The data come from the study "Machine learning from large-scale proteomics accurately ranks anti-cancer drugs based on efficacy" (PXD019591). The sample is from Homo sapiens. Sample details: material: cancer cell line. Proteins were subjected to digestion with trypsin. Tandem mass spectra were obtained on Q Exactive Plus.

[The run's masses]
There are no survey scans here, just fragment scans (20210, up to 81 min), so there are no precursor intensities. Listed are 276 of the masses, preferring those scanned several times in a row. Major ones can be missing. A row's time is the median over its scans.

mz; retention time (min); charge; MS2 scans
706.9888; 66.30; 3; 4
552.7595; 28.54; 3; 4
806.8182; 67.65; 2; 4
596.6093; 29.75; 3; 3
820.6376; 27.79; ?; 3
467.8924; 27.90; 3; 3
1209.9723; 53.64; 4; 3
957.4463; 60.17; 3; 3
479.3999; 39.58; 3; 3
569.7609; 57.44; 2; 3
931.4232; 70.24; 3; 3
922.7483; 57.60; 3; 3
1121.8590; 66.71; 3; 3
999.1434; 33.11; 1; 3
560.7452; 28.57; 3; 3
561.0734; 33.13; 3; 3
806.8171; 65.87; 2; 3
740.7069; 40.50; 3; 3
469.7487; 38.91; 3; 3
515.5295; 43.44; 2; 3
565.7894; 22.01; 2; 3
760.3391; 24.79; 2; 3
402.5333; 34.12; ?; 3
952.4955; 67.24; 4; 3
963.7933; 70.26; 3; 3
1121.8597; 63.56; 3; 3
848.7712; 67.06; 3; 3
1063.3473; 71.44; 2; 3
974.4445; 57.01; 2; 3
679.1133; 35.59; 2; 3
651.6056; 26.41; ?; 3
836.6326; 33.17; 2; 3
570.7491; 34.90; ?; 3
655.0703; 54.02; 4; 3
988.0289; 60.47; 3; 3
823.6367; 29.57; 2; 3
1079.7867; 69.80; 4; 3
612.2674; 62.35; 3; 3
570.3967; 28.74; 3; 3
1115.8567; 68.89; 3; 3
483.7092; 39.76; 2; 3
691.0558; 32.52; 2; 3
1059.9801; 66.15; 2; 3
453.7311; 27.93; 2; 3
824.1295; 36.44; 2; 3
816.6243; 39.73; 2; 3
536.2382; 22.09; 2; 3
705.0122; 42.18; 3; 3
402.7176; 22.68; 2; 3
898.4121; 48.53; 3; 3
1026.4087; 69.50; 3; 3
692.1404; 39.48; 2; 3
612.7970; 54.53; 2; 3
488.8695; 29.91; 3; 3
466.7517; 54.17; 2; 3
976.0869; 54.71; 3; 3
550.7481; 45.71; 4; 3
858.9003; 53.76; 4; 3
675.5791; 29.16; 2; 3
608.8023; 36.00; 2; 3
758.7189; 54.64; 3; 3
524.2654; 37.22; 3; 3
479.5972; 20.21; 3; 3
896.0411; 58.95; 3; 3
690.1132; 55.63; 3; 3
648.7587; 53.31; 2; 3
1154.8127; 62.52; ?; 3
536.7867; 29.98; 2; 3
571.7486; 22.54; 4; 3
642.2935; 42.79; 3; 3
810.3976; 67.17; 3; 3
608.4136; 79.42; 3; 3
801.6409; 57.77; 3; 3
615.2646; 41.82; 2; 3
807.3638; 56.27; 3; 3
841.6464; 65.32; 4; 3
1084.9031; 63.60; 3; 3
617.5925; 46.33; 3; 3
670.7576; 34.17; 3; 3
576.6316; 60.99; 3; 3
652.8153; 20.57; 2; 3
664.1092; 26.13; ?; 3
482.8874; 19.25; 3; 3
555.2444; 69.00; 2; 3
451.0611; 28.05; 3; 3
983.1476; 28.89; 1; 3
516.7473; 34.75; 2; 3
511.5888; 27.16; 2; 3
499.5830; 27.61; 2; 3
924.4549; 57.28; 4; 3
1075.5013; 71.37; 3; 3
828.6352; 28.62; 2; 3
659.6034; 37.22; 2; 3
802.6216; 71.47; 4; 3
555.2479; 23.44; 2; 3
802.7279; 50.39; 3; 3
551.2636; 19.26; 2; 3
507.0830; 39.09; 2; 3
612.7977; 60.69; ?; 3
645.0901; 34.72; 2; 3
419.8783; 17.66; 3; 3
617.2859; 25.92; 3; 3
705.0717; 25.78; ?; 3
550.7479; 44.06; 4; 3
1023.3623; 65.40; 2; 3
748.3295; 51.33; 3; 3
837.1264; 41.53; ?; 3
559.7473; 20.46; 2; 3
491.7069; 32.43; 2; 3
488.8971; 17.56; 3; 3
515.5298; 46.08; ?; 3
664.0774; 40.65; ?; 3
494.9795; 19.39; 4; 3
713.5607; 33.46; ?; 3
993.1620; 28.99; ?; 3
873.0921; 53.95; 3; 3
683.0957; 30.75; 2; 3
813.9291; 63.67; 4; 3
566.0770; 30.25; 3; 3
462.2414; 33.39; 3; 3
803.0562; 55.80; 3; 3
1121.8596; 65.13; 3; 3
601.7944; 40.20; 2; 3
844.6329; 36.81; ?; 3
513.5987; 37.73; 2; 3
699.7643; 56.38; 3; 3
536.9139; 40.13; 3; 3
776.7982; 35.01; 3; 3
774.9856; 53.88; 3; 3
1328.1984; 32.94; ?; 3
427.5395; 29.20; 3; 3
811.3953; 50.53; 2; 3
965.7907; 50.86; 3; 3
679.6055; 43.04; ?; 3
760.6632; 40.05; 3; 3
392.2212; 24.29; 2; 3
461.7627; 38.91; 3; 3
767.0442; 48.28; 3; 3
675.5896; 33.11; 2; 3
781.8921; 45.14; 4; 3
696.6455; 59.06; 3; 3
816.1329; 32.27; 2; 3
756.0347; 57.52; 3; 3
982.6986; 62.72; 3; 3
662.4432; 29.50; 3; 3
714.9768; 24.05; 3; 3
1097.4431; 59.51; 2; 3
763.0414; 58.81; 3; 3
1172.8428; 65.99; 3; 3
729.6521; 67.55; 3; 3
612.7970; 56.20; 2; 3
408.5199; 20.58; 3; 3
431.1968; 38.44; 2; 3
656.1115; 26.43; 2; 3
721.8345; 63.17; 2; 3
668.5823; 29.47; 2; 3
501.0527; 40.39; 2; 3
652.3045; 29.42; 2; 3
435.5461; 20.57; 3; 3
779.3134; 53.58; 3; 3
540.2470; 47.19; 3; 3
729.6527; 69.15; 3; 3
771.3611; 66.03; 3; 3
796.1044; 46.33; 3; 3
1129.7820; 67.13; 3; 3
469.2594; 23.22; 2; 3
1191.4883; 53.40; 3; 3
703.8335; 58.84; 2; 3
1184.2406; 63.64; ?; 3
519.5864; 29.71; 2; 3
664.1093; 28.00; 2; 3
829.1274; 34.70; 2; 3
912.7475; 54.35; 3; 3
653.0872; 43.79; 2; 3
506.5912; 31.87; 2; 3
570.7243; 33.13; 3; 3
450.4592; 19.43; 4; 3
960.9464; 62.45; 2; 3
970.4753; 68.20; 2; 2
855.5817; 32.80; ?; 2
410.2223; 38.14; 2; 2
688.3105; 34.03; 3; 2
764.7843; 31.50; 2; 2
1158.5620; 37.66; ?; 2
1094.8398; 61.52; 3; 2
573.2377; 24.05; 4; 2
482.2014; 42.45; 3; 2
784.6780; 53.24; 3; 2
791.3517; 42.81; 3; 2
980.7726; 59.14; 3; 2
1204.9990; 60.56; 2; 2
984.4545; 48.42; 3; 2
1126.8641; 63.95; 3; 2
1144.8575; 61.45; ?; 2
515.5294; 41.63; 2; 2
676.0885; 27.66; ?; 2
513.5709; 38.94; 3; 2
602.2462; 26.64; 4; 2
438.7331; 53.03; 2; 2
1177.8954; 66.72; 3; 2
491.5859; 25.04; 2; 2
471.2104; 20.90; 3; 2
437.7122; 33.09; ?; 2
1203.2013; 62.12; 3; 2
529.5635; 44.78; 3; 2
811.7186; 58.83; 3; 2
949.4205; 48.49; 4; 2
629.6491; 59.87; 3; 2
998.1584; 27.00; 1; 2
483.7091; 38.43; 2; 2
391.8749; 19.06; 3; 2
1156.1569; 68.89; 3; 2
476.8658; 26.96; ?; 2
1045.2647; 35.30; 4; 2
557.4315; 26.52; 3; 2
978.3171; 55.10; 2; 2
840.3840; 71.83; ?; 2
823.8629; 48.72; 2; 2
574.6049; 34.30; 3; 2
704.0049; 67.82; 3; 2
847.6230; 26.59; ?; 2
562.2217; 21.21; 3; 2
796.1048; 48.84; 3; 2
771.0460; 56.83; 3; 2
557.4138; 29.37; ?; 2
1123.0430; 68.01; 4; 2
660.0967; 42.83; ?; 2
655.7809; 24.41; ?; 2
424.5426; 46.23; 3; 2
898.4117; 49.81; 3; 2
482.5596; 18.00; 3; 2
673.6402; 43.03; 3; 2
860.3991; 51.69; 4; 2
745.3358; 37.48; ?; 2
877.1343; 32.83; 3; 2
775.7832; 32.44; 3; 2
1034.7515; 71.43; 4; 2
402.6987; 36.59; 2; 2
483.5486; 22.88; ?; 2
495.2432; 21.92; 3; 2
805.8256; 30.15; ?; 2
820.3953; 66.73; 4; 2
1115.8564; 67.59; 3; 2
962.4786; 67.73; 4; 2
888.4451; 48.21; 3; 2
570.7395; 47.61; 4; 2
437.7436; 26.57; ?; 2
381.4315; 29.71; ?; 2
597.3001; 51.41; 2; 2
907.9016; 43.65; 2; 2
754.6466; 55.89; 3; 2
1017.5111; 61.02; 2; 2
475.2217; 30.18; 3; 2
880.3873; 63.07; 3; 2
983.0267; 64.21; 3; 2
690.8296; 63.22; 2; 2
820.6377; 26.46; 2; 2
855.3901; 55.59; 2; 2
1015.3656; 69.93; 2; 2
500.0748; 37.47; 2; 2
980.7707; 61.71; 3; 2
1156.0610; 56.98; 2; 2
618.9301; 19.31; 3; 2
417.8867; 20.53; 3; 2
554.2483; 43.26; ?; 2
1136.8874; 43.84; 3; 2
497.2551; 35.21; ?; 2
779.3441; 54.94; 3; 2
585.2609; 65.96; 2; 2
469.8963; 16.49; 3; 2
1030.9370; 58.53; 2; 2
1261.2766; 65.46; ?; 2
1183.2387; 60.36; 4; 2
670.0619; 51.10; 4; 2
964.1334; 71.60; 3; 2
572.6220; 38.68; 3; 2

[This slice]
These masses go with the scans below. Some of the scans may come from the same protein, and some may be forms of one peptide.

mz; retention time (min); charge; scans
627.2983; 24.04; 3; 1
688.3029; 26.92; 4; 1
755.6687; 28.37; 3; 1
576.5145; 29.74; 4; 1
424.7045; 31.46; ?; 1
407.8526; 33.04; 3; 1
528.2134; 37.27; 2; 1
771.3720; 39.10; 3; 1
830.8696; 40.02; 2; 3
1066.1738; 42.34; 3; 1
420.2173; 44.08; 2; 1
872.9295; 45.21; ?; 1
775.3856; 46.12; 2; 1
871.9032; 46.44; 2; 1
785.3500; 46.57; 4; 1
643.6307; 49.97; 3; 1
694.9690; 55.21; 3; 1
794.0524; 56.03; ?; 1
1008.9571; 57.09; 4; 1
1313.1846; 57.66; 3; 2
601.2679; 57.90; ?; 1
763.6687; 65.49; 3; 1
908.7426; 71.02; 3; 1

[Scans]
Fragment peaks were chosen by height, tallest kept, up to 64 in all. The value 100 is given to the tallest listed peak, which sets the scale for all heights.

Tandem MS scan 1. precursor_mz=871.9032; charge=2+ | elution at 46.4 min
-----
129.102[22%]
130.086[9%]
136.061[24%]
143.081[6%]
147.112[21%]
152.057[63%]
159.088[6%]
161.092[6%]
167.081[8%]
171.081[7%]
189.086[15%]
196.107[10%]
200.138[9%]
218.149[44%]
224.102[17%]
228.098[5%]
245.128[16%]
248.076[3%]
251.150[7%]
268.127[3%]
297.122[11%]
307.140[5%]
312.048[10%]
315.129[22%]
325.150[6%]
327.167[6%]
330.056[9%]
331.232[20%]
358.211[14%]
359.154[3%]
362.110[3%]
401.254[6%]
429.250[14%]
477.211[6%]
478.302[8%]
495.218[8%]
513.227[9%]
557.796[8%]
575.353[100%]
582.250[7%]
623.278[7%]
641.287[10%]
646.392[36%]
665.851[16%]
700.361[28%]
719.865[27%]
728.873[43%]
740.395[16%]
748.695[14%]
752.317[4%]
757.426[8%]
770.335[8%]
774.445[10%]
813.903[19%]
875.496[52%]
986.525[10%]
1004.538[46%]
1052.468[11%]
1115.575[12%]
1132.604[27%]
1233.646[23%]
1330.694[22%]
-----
Call: STGS[Phospho]PTQETQAPFIAK
Confidence in the match: 0.99
Protein: a variant or close relative of Zinc finger protein 185 (ZNF185, O15231)
Peaks accounted for:
147.112,y(1)
218.149,y(2)
331.232,y(3)
478.302,y(4)
575.353,y(5)
646.392,y(6)
774.445,y(7)
875.496,y(8)
1004.538,y(9)
1132.604,y(10)
1233.646,y(11)
1330.694,y(12)
665.851,y(12)²⁺
189.086,b(2)
129.102,y(1)-H2O
130.086,y(1)-NH3
200.138,y(2)-H2O
757.426,y(7)-NH3
429.250,y(8)-H2O²⁺
986.525,y(9)-H2O
1115.575,y(10)-NH3
557.796,y(10)-H2O²⁺
700.361,y(13)-H3PO4²⁺
728.873,y(14)-H3PO4²⁺
228.098,b(3)-H2O
315.129,b(4)-H3PO4
513.227,b(6)-H3PO4
641.287,b(7)-H3PO4
770.335,b(8)-H3PO4
161.092,a(2)
245.128,int(PF)
327.167,int(PTQ)
358.211,int(PFI)
359.154,int(TQE)

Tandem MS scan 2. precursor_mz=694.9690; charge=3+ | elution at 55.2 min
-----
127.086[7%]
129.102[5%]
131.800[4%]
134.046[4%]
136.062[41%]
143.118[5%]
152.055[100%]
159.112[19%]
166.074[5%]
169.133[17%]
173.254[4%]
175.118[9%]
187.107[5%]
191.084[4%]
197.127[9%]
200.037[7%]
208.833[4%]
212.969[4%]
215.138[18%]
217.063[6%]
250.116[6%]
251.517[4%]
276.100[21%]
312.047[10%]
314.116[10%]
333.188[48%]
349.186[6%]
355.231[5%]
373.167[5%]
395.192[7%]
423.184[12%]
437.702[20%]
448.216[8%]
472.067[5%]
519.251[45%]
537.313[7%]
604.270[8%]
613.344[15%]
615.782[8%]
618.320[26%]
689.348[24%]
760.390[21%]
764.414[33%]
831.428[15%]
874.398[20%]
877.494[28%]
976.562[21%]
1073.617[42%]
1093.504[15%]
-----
Call: ELS[Phospho]ESQVHMMAAAVADGTR
Confidence in the match: 0.65
Alternatives: ELSES[Phospho]QVHMMAAAVADGTR (0.35)
Protein: A-kinase anchor protein 12 (AKAP12, Q02952)
Peaks accounted for (top candidate):
175.118,y(1)
333.188,y(3)
448.216,y(4)
519.251,y(5)
618.320,y(6)
689.348,y(7)
760.390,y(8)
831.428,y(9)
1093.504,y(11)
615.782,y(12)²⁺
215.138,a(2)

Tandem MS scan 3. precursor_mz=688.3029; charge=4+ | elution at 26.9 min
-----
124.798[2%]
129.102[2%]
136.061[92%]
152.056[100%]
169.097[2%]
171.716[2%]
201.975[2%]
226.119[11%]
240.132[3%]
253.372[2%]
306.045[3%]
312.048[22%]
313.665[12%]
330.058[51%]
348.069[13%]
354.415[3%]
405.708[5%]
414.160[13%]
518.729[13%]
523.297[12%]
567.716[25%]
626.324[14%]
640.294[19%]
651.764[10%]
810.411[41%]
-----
Call: S[Phospho]RGSGHSQEQPAPQPSGGDPSPPQER
Confidence in the match: 0.25
Alternatives: SRGS[Phospho]GHSQEQPAPQPSGGDPSPPQER (0.15); SRGSGHS[Phospho]QEQPAPQPSGGDPSPPQER (0.15)
Protein: Caskin-2 (CASKIN2, Q8WXE0), if the peptide is right
Peaks accounted for (top candidate):
626.324,y(5)
313.665,y(5)²⁺
810.411,y(7)
405.708,y(7)²⁺
567.716,b(10)²⁺
651.764,b(12)²⁺
518.729,b(10)-H3PO4²⁺
414.160,int(PSGGD)

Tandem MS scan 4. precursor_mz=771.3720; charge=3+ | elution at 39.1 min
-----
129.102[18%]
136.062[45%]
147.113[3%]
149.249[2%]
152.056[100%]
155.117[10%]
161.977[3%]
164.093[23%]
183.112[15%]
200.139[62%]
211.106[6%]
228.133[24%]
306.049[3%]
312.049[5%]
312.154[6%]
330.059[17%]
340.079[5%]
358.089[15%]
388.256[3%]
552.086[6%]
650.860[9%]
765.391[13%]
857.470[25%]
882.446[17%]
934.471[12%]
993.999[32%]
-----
Call: NLTS[Phospho]SSLNDISDKPEKDQLK
Confidence in the match: 0.30
Alternatives: NLTSS[Phospho]SLNDISDKPEKDQLK (0.25); NLTSSS[Phospho]LNDISDKPEKDQLK (0.20); NLT[Phospho]SSSLNDISDKPEKDQLK (0.15)
Protein: Electrogenic sodium bicarbonate cotransporter 1 (SLC4A4, Q9Y6R1)
Peaks accounted for (top candidate):
147.113,y(1)
388.256,y(3)
857.470,y(7)
650.860,y(11)²⁺
765.391,y(13)²⁺
228.133,b(2)
129.102,y(1)-H2O
993.999,y(18)-H3PO4²⁺
211.106,b(2)-NH3
312.154,b(3)-NH3
200.139,a(2)

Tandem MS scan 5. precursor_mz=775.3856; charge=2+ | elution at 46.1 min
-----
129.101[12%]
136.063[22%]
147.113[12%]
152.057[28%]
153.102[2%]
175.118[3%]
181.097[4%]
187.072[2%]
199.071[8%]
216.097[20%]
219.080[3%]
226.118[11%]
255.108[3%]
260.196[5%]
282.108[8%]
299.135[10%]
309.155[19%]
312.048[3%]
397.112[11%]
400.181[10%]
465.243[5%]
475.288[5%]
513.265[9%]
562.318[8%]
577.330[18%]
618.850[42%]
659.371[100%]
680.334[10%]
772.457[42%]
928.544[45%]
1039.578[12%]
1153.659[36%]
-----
Call: TNT[Phospho]PQGVLPSSQLK
Confidence in the match: 0.99
Protein: Cyclin-dependent kinase 13 (CDK13, Q14004)
Peaks accounted for:
147.113,y(1)
260.196,y(2)
475.288,y(4)
562.318,y(5)
659.371,y(6)
772.457,y(7)
928.544,y(9)
1153.659,y(11)
577.330,y(11)²⁺
216.097,b(2)
397.112,b(3)
129.101,y(1)-H2O
1039.578,y(10)-NH3
618.850,y(12)-H3PO4²⁺
199.071,b(2)-NH3
299.135,b(3)-H3PO4
680.334,b(7)-H3PO4
226.118,int(PQ)
400.181,int(PSSQ)
513.265,int(PSSQL)

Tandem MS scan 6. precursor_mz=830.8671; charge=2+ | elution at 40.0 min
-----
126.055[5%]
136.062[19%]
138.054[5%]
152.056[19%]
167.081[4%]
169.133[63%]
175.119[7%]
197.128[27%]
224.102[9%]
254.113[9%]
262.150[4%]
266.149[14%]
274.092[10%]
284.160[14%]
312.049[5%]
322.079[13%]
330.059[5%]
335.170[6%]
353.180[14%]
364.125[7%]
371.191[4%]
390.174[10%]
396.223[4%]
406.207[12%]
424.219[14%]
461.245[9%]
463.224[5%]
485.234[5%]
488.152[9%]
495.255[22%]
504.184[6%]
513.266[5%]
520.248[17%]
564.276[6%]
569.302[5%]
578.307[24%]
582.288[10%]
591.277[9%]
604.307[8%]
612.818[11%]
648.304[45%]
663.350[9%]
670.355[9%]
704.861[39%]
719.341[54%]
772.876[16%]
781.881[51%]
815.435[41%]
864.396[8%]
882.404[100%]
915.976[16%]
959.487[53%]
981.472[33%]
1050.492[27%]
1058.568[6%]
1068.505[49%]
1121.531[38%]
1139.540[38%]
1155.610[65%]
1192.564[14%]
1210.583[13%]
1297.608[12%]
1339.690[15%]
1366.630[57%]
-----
Call: PVS[Phospho]SAASVYAGAGGSGSR
Confidence in the match: 0.75
Alternatives: PVSS[Phospho]AASVYAGAGGSGSR (0.15); PVSSAAS[Phospho]VYAGAGGSGSR (0.10)
Protein: Keratin, type I cytoskeletal 18 (KRT18, P05783) (or a close relative)
Peaks accounted for (top candidate):
175.119,y(1)
262.150,y(2)
406.207,y(4)
463.224,y(5)
520.248,y(6)
591.277,y(7)
648.304,y(8)
719.341,y(9)
882.404,y(10)
981.472,y(11)
1068.505,y(12)
1139.540,y(13)
1210.583,y(14)
1297.608,y(15)
197.128,b(2)
364.125,b(3)
864.396,y(10)-H2O
1050.492,y(12)-H2O
1121.531,y(13)-H2O
1192.564,y(14)-H2O
1366.630,y(16)-H3PO4
266.149,b(3)-H3PO4
353.180,b(4)-H3PO4
424.219,b(5)-H3PO4
504.184,b(5)-H2O
495.255,b(6)-H3PO4
582.288,b(7)-H3PO4
169.133,a(2)
781.881,precursor-H3PO4²⁺

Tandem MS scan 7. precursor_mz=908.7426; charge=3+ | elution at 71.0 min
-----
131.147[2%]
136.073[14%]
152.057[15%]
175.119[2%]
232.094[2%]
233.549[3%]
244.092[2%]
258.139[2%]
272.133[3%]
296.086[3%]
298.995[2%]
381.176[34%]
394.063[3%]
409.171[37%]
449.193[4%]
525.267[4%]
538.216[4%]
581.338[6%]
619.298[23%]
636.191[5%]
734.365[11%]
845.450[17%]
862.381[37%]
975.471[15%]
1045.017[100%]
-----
Call: [Gln->pyro-Glu]-QDS[Phospho]LEPVLRDPC[Carbamidomethyl]YLINEGIC[Carbamidomethyl]NR
Confidence in the match: 0.90
Protein: Isoform 2 of TSC22 domain family protein 3 (TSC22D3, Q99576-3)
Peaks accounted for:
175.119,y(1)
449.193,y(3)
619.298,y(5)
862.381,y(7)
975.471,y(8)
1045.017,y(17)²⁺
394.063,b(3)
636.191,b(5)
272.133,y(2)-NH3
296.086,b(3)-H3PO4
409.171,b(4)-H3PO4
538.216,b(5)-H3PO4
244.092,int(NE)
581.338,int(PVLRD)
136.073,immonium Y

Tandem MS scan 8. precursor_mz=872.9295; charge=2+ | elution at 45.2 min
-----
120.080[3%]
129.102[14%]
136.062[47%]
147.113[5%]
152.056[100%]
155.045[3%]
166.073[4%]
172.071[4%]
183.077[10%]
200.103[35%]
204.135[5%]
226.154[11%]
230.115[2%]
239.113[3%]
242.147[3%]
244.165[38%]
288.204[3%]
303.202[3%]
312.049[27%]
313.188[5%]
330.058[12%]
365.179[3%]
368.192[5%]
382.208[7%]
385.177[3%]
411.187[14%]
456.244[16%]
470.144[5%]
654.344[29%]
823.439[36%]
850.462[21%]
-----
Call: AQLSVQTS[Phospho]PVPTPDPK
Confidence in the match: 0.70
Alternatives: AQLSVQT[Phospho]SPVPTPDPK (0.15)
Protein: Synaptojanin-1 (SYNJ1, O43426)
Peaks accounted for (top candidate):
147.113,y(1)
244.165,y(2)
456.244,y(4)
654.344,y(6)
850.462,y(8)
200.103,b(2)
313.188,b(3)
129.102,y(1)-H2O
226.154,y(2)-H2O
183.077,b(2)-NH3
382.208,b(4)-H2O
411.187,int(PTPD)

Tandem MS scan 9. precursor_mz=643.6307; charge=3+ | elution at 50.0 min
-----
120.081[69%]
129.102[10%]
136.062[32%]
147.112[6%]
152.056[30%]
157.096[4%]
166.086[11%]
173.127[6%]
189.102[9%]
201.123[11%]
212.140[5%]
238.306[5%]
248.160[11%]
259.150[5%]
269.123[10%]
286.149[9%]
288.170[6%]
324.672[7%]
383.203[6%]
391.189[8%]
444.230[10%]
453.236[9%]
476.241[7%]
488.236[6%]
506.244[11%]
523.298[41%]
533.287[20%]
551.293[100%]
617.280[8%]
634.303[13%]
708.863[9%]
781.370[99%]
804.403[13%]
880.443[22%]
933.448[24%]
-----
Call: ERPPAPS[Phospho]SFVFQEETK
Confidence in the match: 0.55
Alternatives: ERPPAPSS[Phospho]FVFQEETK (0.45)
Protein: A-kinase anchor protein 12 (AKAP12, Q02952)
Peaks accounted for (top candidate):
147.112,y(1)
248.160,y(2)
189.102,y(3)²⁺
506.244,y(4)
634.303,y(5)
781.370,y(6)
391.189,y(6)²⁺
880.443,y(7)
286.149,b(2)
383.203,b(3)
551.293,b(5)
324.672,b(6)²⁺
129.102,y(1)-H2O
488.236,y(4)-H2O
617.280,y(5)-NH3
269.123,b(2)-NH3
533.287,b(5)-H2O
804.403,b(8)-H3PO4
476.241,b(9)-H3PO4²⁺
523.298,a(5)
120.081,immonium F

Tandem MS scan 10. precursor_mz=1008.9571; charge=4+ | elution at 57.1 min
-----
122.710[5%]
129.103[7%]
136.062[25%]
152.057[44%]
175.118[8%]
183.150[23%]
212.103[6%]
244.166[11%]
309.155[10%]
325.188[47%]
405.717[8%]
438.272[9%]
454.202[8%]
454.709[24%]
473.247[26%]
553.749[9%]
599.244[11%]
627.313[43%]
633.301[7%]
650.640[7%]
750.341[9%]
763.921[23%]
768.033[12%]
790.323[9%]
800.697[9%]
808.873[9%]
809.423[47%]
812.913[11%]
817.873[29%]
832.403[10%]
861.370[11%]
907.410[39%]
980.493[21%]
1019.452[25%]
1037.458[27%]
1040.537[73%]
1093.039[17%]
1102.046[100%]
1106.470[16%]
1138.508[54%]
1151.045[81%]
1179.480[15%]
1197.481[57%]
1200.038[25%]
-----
Call: EGPTDHLESAC[Carbamidomethyl]PLNLPLQNNHTAADMYLS[Phospho]PVRS[Phospho]PK
Confidence in the match: 0.55
Protein: Retinoblastoma-associated protein (RB1, P06400), if the peptide is right
Peaks accounted for:
244.166,y(2)
1200.038,y(20)²⁺
750.341,b(7)
1037.458,b(10)
1197.481,b(11)
599.244,b(11)²⁺
817.873,b(15)²⁺
129.103,y(1)-H2O
832.403,y(7)-H3PO4
473.247,y(8)-H3PO4²⁺
1151.045,y(20)-H3PO4²⁺
861.370,b(8)-H2O
1019.452,b(10)-H2O
1179.480,b(11)-H2O
808.873,b(15)-H2O²⁺
325.188,int(PLN)
438.272,int(PLNL)

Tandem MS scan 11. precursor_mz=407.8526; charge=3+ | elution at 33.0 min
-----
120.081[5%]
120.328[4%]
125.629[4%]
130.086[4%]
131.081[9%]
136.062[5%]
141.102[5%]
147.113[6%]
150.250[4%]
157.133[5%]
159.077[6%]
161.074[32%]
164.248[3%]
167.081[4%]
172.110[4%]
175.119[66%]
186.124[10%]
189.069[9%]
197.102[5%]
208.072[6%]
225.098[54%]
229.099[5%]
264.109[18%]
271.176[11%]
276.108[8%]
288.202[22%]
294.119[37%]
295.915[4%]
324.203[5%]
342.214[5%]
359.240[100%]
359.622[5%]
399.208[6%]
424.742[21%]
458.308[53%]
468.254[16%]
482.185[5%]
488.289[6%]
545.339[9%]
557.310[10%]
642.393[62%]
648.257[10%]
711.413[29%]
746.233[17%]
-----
Call: GMSHS[Phospho]PSVALR
Confidence in the match: 0.98
Protein: Prospero homeobox protein 1 (PROX1, Q92786)
Peaks accounted for:
175.119,y(1)
288.202,y(2)
359.240,y(3)
458.308,y(4)
545.339,y(5)
642.393,y(6)
189.069,b(2)
271.176,y(2)-NH3
342.214,y(3)-NH3
711.413,y(7)-H3PO4
424.742,y(8)-H3PO4²⁺
468.254,y(9)-H3PO4²⁺
482.185,b(5)-H3PO4
746.233,b(7)-H2O
161.074,a(2)
197.102,int(SH-CO)
225.098,int(SH)

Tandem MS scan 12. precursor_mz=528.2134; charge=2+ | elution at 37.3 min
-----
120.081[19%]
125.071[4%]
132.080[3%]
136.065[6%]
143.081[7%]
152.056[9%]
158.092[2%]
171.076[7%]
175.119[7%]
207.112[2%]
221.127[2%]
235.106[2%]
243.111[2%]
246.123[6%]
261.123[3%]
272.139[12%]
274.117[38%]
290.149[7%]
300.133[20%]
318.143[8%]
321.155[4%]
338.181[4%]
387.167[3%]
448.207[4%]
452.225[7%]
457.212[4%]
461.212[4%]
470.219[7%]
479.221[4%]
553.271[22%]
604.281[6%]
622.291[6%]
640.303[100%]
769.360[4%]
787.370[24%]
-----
Call: S[Phospho]TFSTNYR
Confidence in the match: 0.70
Alternatives: ST[Phospho]FSTNYR (0.30)
Protein: Keratin, type I cytoskeletal 18 (KRT18, P05783) (or a close relative)
Peaks accounted for (top candidate):
175.119,y(1)
338.181,y(2)
452.225,y(3)
553.271,y(4)
640.303,y(5)
787.370,y(6)
158.092,y(1)-NH3
321.155,y(2)-NH3
622.291,y(5)-H2O
769.360,y(6)-H2O
171.076,b(2)-H3PO4
318.143,b(3)-H3PO4
479.221,precursor-H3PO4²⁺
207.112,int(FS-CO)
235.106,int(FS)
120.081,immonium F

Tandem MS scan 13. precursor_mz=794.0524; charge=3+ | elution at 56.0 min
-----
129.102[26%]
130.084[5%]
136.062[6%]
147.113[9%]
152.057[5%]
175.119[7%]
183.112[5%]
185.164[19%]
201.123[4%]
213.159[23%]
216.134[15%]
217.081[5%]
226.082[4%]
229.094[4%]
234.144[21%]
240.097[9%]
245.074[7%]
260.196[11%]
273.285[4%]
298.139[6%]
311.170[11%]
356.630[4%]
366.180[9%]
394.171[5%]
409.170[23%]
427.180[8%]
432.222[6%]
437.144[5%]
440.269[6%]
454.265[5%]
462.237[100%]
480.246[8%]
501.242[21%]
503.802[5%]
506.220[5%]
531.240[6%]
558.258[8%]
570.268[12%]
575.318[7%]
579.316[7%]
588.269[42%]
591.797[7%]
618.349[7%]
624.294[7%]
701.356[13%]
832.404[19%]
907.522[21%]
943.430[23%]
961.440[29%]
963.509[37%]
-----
Call: VLSKPPEGVVSEVEMLSS[Phospho]QER
Confidence in the match: 0.95
Protein: A-kinase anchor protein 12 (AKAP12, Q02952)
Peaks accounted for:
175.119,y(1)
432.222,y(3)
213.159,b(2)
907.522,b(9)
454.265,b(9)²⁺
503.802,b(10)²⁺
501.242,y(4)-H3PO4
588.269,y(5)-H3PO4
701.356,y(6)-H3PO4
832.404,y(7)-H3PO4
961.440,y(8)-H3PO4
185.164,a(2)
480.246,int(PPEGV)
579.316,int(PPEGVV)

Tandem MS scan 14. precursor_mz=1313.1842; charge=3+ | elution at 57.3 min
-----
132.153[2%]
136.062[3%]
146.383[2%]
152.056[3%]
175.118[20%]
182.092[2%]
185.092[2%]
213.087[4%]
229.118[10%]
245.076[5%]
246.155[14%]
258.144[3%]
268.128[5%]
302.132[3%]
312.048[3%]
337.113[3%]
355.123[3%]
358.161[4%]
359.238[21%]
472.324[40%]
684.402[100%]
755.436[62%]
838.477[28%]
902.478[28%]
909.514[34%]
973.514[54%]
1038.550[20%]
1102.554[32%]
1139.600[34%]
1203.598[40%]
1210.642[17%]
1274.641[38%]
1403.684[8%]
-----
Call: IDEPST[Phospho]PYHSMMGDDEDAC[Carbamidomethyl]SDTEATEAM[Oxidation]APDILAR
Confidence in the match: 0.40
Alternatives: IDEPS[Phospho]TPYHSMMGDDEDAC[Carbamidomethyl]SDTEATEAM[Oxidation]APDILAR (0.20); IDEPSTPYHS[Phospho]MMGDDEDAC[Carbamidomethyl]SDTEATEAM[Oxidation]APDILAR (0.15); IDEPSTPYHSMMGDDEDAC[Carbamidomethyl]S[Phospho]DTEATEAM[Oxidation]APDILAR (0.10)
Protein: Protein phosphatase inhibitor 2 (PPP1R2, P41236)
Peaks accounted for (top candidate):
175.118,y(1)
246.155,y(2)
359.238,y(3)
472.324,y(4)
684.402,y(6)
755.436,y(7)
902.478,y(8)
973.514,y(9)
1102.554,y(10)
1203.598,y(11)
1274.641,y(12)
1403.684,y(13)
229.118,b(2)
358.161,b(3)
838.477,y(8)-CH4SO
909.514,y(9)-CH4SO
1038.550,y(10)-CH4SO
1139.600,y(11)-CH4SO
1210.642,y(12)-CH4SO
185.092,int(PS)
213.087,int(PD)
245.076,int(DE)
302.132,int(TEA)

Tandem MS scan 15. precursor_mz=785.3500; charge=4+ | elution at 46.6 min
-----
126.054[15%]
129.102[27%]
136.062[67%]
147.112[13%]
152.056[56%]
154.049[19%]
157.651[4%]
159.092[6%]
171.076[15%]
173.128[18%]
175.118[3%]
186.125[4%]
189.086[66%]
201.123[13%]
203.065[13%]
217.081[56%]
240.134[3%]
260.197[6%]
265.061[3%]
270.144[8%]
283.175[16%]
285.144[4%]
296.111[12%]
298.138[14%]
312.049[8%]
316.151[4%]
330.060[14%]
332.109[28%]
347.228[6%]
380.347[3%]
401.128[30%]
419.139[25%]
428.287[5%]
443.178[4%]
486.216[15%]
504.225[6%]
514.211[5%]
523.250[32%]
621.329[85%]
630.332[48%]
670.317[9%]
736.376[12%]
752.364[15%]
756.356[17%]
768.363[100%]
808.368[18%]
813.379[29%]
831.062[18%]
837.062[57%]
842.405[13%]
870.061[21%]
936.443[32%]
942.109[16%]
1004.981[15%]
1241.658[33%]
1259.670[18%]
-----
Call: SEDSIAGSGVEHSTPDTEPGKEES[Phospho]WVSIK
Confidence in the match: 0.75
Alternatives: SEDSIAGSGVEHSTPDTEPGKEESWVS[Phospho]IK (0.10)
Protein: A-kinase anchor protein 12 (AKAP12, Q02952)
Peaks accounted for (top candidate):
147.112,y(1)
260.197,y(2)
347.228,y(3)
670.317,y(11)²⁺
217.081,b(2)
332.109,b(3)
419.139,b(4)
129.102,y(1)-H2O
428.287,y(4)-H2O
1241.658,y(11)-H3PO4
621.329,y(11)-H3PO4²⁺
736.376,y(13)-H3PO4²⁺
842.405,y(15)-H3PO4²⁺
1004.981,y(18)-H3PO4²⁺
401.128,b(4)-H2O
514.211,b(5)-H2O
189.086,a(2)
283.175,int(PGK)
298.138,int(DSI-H2O)
316.151,int(DSI)
443.178,int(PDTE)
159.092,immonium W

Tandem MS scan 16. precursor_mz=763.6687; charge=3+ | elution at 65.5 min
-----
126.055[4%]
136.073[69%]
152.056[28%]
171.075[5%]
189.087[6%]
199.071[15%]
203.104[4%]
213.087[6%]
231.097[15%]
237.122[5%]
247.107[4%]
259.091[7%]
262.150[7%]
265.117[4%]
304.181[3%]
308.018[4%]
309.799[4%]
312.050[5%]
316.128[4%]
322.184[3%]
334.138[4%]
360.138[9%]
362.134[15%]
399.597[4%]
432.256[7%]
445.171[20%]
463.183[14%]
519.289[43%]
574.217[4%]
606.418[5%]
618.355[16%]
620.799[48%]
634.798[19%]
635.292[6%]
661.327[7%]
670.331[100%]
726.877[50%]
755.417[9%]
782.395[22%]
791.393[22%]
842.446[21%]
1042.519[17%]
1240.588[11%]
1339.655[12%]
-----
Call: ESYTEEIVS[Phospho]EAESHVSGISR
Confidence in the match: 0.99
Protein: Deoxynucleotidyltransferase terminal-interacting protein 2 (DNTTIP2, Q5QJE6)
Peaks accounted for:
262.150,y(2)
432.256,y(4)
519.289,y(5)
618.355,y(6)
755.417,y(7)
842.446,y(8)
1042.519,y(10)
1240.588,y(12)-H3PO4
620.799,y(12)-H3PO4²⁺
1339.655,y(13)-H3PO4
670.331,y(13)-H3PO4²⁺
726.877,y(14)-H3PO4²⁺
791.393,y(15)-H3PO4²⁺
199.071,b(2)-H2O
362.134,b(3)-H2O
463.183,b(4)-H2O
189.087,a(2)
203.104,int(TE-CO)
213.087,int(TE-H2O)
231.097,int(TE)
237.122,int(YT-CO)
247.107,int(YT-H2O)
259.091,int(EE)
265.117,int(YT)
360.138,int(TEE)
136.073,immonium Y

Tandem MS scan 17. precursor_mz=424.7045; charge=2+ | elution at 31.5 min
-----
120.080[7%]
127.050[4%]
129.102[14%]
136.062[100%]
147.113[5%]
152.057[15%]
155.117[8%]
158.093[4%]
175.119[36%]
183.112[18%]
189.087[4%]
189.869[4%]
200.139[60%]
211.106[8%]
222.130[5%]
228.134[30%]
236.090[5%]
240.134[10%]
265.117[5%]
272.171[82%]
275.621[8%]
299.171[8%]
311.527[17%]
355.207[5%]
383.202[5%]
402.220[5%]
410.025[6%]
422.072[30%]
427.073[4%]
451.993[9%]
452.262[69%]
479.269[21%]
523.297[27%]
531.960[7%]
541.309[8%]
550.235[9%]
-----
Call: NLAPT[Phospho]PR
Confidence in the match: 0.99
Protein: Interferon regulatory factor 2-binding protein 1 (IRF2BP1, Q8IU81)
Peaks accounted for:
175.119,y(1)
272.171,y(2)
550.235,y(4)
275.621,y(4)²⁺
228.134,b(2)
299.171,b(3)
158.093,y(1)-NH3
355.207,y(3)-H3PO4
452.262,y(4)-H3PO4
523.297,y(5)-H3PO4
211.106,b(2)-NH3
200.139,a(2)

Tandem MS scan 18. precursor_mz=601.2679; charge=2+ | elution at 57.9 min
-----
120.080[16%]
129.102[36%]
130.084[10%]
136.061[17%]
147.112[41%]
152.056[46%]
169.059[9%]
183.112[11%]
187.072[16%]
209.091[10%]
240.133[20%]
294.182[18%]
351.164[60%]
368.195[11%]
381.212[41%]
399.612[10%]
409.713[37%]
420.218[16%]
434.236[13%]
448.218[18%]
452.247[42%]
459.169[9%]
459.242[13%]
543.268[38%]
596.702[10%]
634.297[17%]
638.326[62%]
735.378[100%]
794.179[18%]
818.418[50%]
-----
Call: EGVT[Phospho]PWASFK
Confidence in the match: 0.99
Protein: A-kinase anchor protein 12 (AKAP12, Q02952)
Peaks accounted for:
147.112,y(1)
294.182,y(2)
381.212,y(3)
452.247,y(4)
638.326,y(5)
735.378,y(6)
368.195,y(6)²⁺
187.072,b(2)
129.102,y(1)-H2O
130.084,y(1)-NH3
434.236,y(4)-H2O
818.418,y(7)-H3PO4
409.713,y(7)-H3PO4²⁺
459.242,y(8)-H3PO4²⁺
169.059,b(2)-H2O
120.080,immonium F

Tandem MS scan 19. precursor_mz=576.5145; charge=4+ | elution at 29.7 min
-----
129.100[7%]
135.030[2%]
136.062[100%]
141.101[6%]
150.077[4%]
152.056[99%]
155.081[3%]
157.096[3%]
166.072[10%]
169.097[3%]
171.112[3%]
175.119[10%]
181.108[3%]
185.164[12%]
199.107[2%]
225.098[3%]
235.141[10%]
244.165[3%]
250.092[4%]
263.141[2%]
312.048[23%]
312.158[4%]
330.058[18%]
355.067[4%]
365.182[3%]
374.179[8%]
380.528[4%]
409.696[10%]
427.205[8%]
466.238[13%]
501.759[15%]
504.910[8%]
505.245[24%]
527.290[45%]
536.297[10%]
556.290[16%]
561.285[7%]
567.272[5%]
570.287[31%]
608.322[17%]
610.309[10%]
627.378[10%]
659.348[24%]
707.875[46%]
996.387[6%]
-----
Call: HSASNLHALAHPAPSPGSC[Carbamidomethyl]S[Phospho]PK
Confidence in the match: 0.55
Alternatives: HSASNLHALAHPAPS[Phospho]PGSC[Carbamidomethyl]SPK (0.25); HSASNLHALAHPAPSPGS[Phospho]C[Carbamidomethyl]SPK (0.05)
Protein: mRNA decay activator protein ZFP36L2 (ZFP36L2, P47974)
Peaks accounted for (top candidate):
244.165,y(2)
996.387,y(9)
225.098,b(2)
374.179,b(7)²⁺
409.696,b(8)²⁺
466.238,b(9)²⁺
501.759,b(10)²⁺
570.287,b(11)²⁺
380.528,b(11)³⁺
129.100,y(1)-H2O
157.096,y(3)-H3PO4²⁺
561.285,b(11)-H2O²⁺

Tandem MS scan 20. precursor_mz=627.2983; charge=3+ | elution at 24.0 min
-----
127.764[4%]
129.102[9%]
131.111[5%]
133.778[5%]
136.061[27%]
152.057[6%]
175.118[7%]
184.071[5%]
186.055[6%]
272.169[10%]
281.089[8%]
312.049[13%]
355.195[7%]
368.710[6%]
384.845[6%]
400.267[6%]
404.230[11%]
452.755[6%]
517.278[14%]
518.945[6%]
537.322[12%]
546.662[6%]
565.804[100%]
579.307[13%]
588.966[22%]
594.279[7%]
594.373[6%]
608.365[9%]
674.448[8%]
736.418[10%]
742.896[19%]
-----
Call: no confident match

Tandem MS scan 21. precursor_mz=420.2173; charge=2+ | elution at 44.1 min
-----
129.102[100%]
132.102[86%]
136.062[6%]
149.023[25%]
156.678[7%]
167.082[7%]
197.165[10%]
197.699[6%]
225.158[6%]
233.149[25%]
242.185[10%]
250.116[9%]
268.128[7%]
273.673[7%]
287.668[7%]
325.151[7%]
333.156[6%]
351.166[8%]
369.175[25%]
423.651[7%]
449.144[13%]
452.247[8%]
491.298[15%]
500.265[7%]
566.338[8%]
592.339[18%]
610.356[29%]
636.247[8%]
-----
Call: KLPS[Phospho]TTL
Confidence in the match: 0.80
Alternatives: KLPST[Phospho]TL (0.15)
Protein: Ribosomal protein S6 kinase alpha-1 (RPS6KA1, Q15418)
Peaks accounted for (top candidate):
132.102,y(1)
233.149,y(2)
242.185,b(2)
500.265,y(5)-H3PO4
225.158,b(2)-NH3
610.356,b(6)-H3PO4

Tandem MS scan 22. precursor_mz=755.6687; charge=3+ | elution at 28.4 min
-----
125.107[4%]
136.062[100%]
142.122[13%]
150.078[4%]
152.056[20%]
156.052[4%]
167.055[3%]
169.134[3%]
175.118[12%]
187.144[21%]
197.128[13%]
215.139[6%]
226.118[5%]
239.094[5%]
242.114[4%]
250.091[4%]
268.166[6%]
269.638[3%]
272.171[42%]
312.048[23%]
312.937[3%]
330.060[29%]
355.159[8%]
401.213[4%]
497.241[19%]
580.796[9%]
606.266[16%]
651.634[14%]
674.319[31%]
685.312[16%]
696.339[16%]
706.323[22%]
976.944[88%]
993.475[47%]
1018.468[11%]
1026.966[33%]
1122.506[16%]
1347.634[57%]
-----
Call: LTAS[Phospho]EQAHPQEPAESAHEPR
Confidence in the match: 0.90
Protein: A-kinase anchor protein 12 (AKAP12, Q02952)
Peaks accounted for:
175.118,y(1)
272.171,y(2)
401.213,y(3)
269.638,y(4)²⁺
696.339,y(6)
993.475,y(9)
497.241,y(9)²⁺
1122.506,y(10)
1347.634,y(12)
674.319,y(12)²⁺
215.139,b(2)
976.944,y(18)-H3PO4²⁺
197.128,b(2)-H2O
268.166,b(3)-H2O
187.144,a(2)
226.118,int(PQ)
355.159,int(PQE)

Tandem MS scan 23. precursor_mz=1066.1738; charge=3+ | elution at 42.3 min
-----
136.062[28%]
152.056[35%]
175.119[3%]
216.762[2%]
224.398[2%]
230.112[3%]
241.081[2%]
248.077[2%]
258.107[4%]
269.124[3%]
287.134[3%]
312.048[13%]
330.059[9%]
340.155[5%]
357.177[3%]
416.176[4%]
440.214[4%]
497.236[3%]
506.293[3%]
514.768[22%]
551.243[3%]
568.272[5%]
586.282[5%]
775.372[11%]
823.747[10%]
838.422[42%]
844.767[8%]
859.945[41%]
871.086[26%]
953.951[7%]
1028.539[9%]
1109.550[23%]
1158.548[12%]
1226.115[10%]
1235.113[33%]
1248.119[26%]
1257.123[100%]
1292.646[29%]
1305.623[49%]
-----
Call: GTQEVAPPTPLTPTSHTANTS[Phospho]PRPVSGMER
Confidence in the match: 0.65
Alternatives: GTQEVAPPTPLTPTS[Phospho]HTANTSPRPVSGMER (0.10)
Protein: Casein kinase I isoform delta (CSNK1D, P48730), if the peptide is right
Peaks accounted for (top candidate):
175.119,y(1)
775.372,y(7)
514.768,y(9)²⁺
1158.548,y(21)²⁺
287.134,b(3)
416.176,b(4)
586.282,b(6)
1109.550,y(21)-H3PO4²⁺
1257.123,y(24)-H3PO4²⁺
1292.646,y(25)-H3PO4²⁺
269.124,b(3)-H2O
497.236,b(5)-H2O
568.272,b(6)-H2O
357.177,int(QEV)
506.293,int(PPTPL)

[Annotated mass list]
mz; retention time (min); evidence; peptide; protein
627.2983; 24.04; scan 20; unknown; -
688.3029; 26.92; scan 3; S[Phospho]RGSGHSQEQPAPQPSGGDPSPPQER (only a guess); CASKIN2, if the peptide is right
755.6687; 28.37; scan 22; LTAS[Phospho]EQAHPQEPAESAHEPR; AKAP12
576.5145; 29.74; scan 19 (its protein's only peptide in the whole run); HSASNLHALAHPAPSPGSC[Carbamidomethyl]S[Phospho]PK (site uncertain); ZFP36L2 (rests on one peptide)
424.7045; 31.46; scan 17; NLAPT[Phospho]PR; IRF2BP1
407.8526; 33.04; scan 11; GMSHS[Phospho]PSVALR; PROX1
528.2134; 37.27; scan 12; S[Phospho]TFSTNYR (site uncertain); KRT18 (or a close relative)
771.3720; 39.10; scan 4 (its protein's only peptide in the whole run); NLTS[Phospho]SSLNDISDKPEKDQLK (site uncertain); SLC4A4 (rests on one peptide)
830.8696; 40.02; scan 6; PVS[Phospho]SAASVYAGAGGSGSR (site uncertain); KRT18 (or a close relative)
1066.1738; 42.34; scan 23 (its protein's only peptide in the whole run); GTQEVAPPTPLTPTSHTANTS[Phospho]PRPVSGMER (uncertain); CSNK1D, if the peptide is right (rests on one peptide)
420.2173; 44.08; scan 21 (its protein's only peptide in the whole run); KLPS[Phospho]TTL (site uncertain); RPS6KA1 (rests on one peptide)
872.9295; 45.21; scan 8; AQLSVQTS[Phospho]PVPTPDPK (site uncertain); SYNJ1
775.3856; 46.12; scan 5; TNT[Phospho]PQGVLPSSQLK; CDK13
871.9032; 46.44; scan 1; STGS[Phospho]PTQETQAPFIAK; a variant or close relative of ZNF185
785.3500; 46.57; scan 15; SEDSIAGSGVEHSTPDTEPGKEES[Phospho]WVSIK (site uncertain); AKAP12
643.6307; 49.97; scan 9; ERPPAPS[Phospho]SFVFQEETK (site uncertain); AKAP12
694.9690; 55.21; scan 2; ELS[Phospho]ESQVHMMAAAVADGTR (site uncertain); AKAP12
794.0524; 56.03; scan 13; VLSKPPEGVVSEVEMLSS[Phospho]QER; AKAP12
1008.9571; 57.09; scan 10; EGPTDHLESAC[Carbamidomethyl]PLNLPLQNNHTAADMYLS[Phospho]PVRS[Phospho]PK (uncertain); RB1, if the peptide is right
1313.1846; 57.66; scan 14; IDEPST[Phospho]PYHSMMGDDEDAC[Carbamidomethyl]SDTEATEAM[Oxidation]APDILAR (site uncertain); PPP1R2
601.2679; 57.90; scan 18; EGVT[Phospho]PWASFK; AKAP12
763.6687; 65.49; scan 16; ESYTEEIVS[Phospho]EAESHVSGISR; DNTTIP2
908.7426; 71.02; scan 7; [Gln->pyro-Glu]-QDS[Phospho]LEPVLRDPC[Carbamidomethyl]YLINEGIC[Carbamidomethyl]NR; TSC22D3

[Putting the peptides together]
- Scans 2, 9, 13, 15, 18 and 22: 6 peptides of A-kinase anchor protein 12 (AKAP12, Q02952). These scans cover residues 350-369, 488-508, 605-614, 780-808, 883-901 and 1219-1234 of its 1782 residues.
- Scans 6 and 12: 2 peptides of Keratin, type I cytoskeletal 18 (KRT18, P05783). These scans cover residues 7-14 and 28-45 of its 430 residues.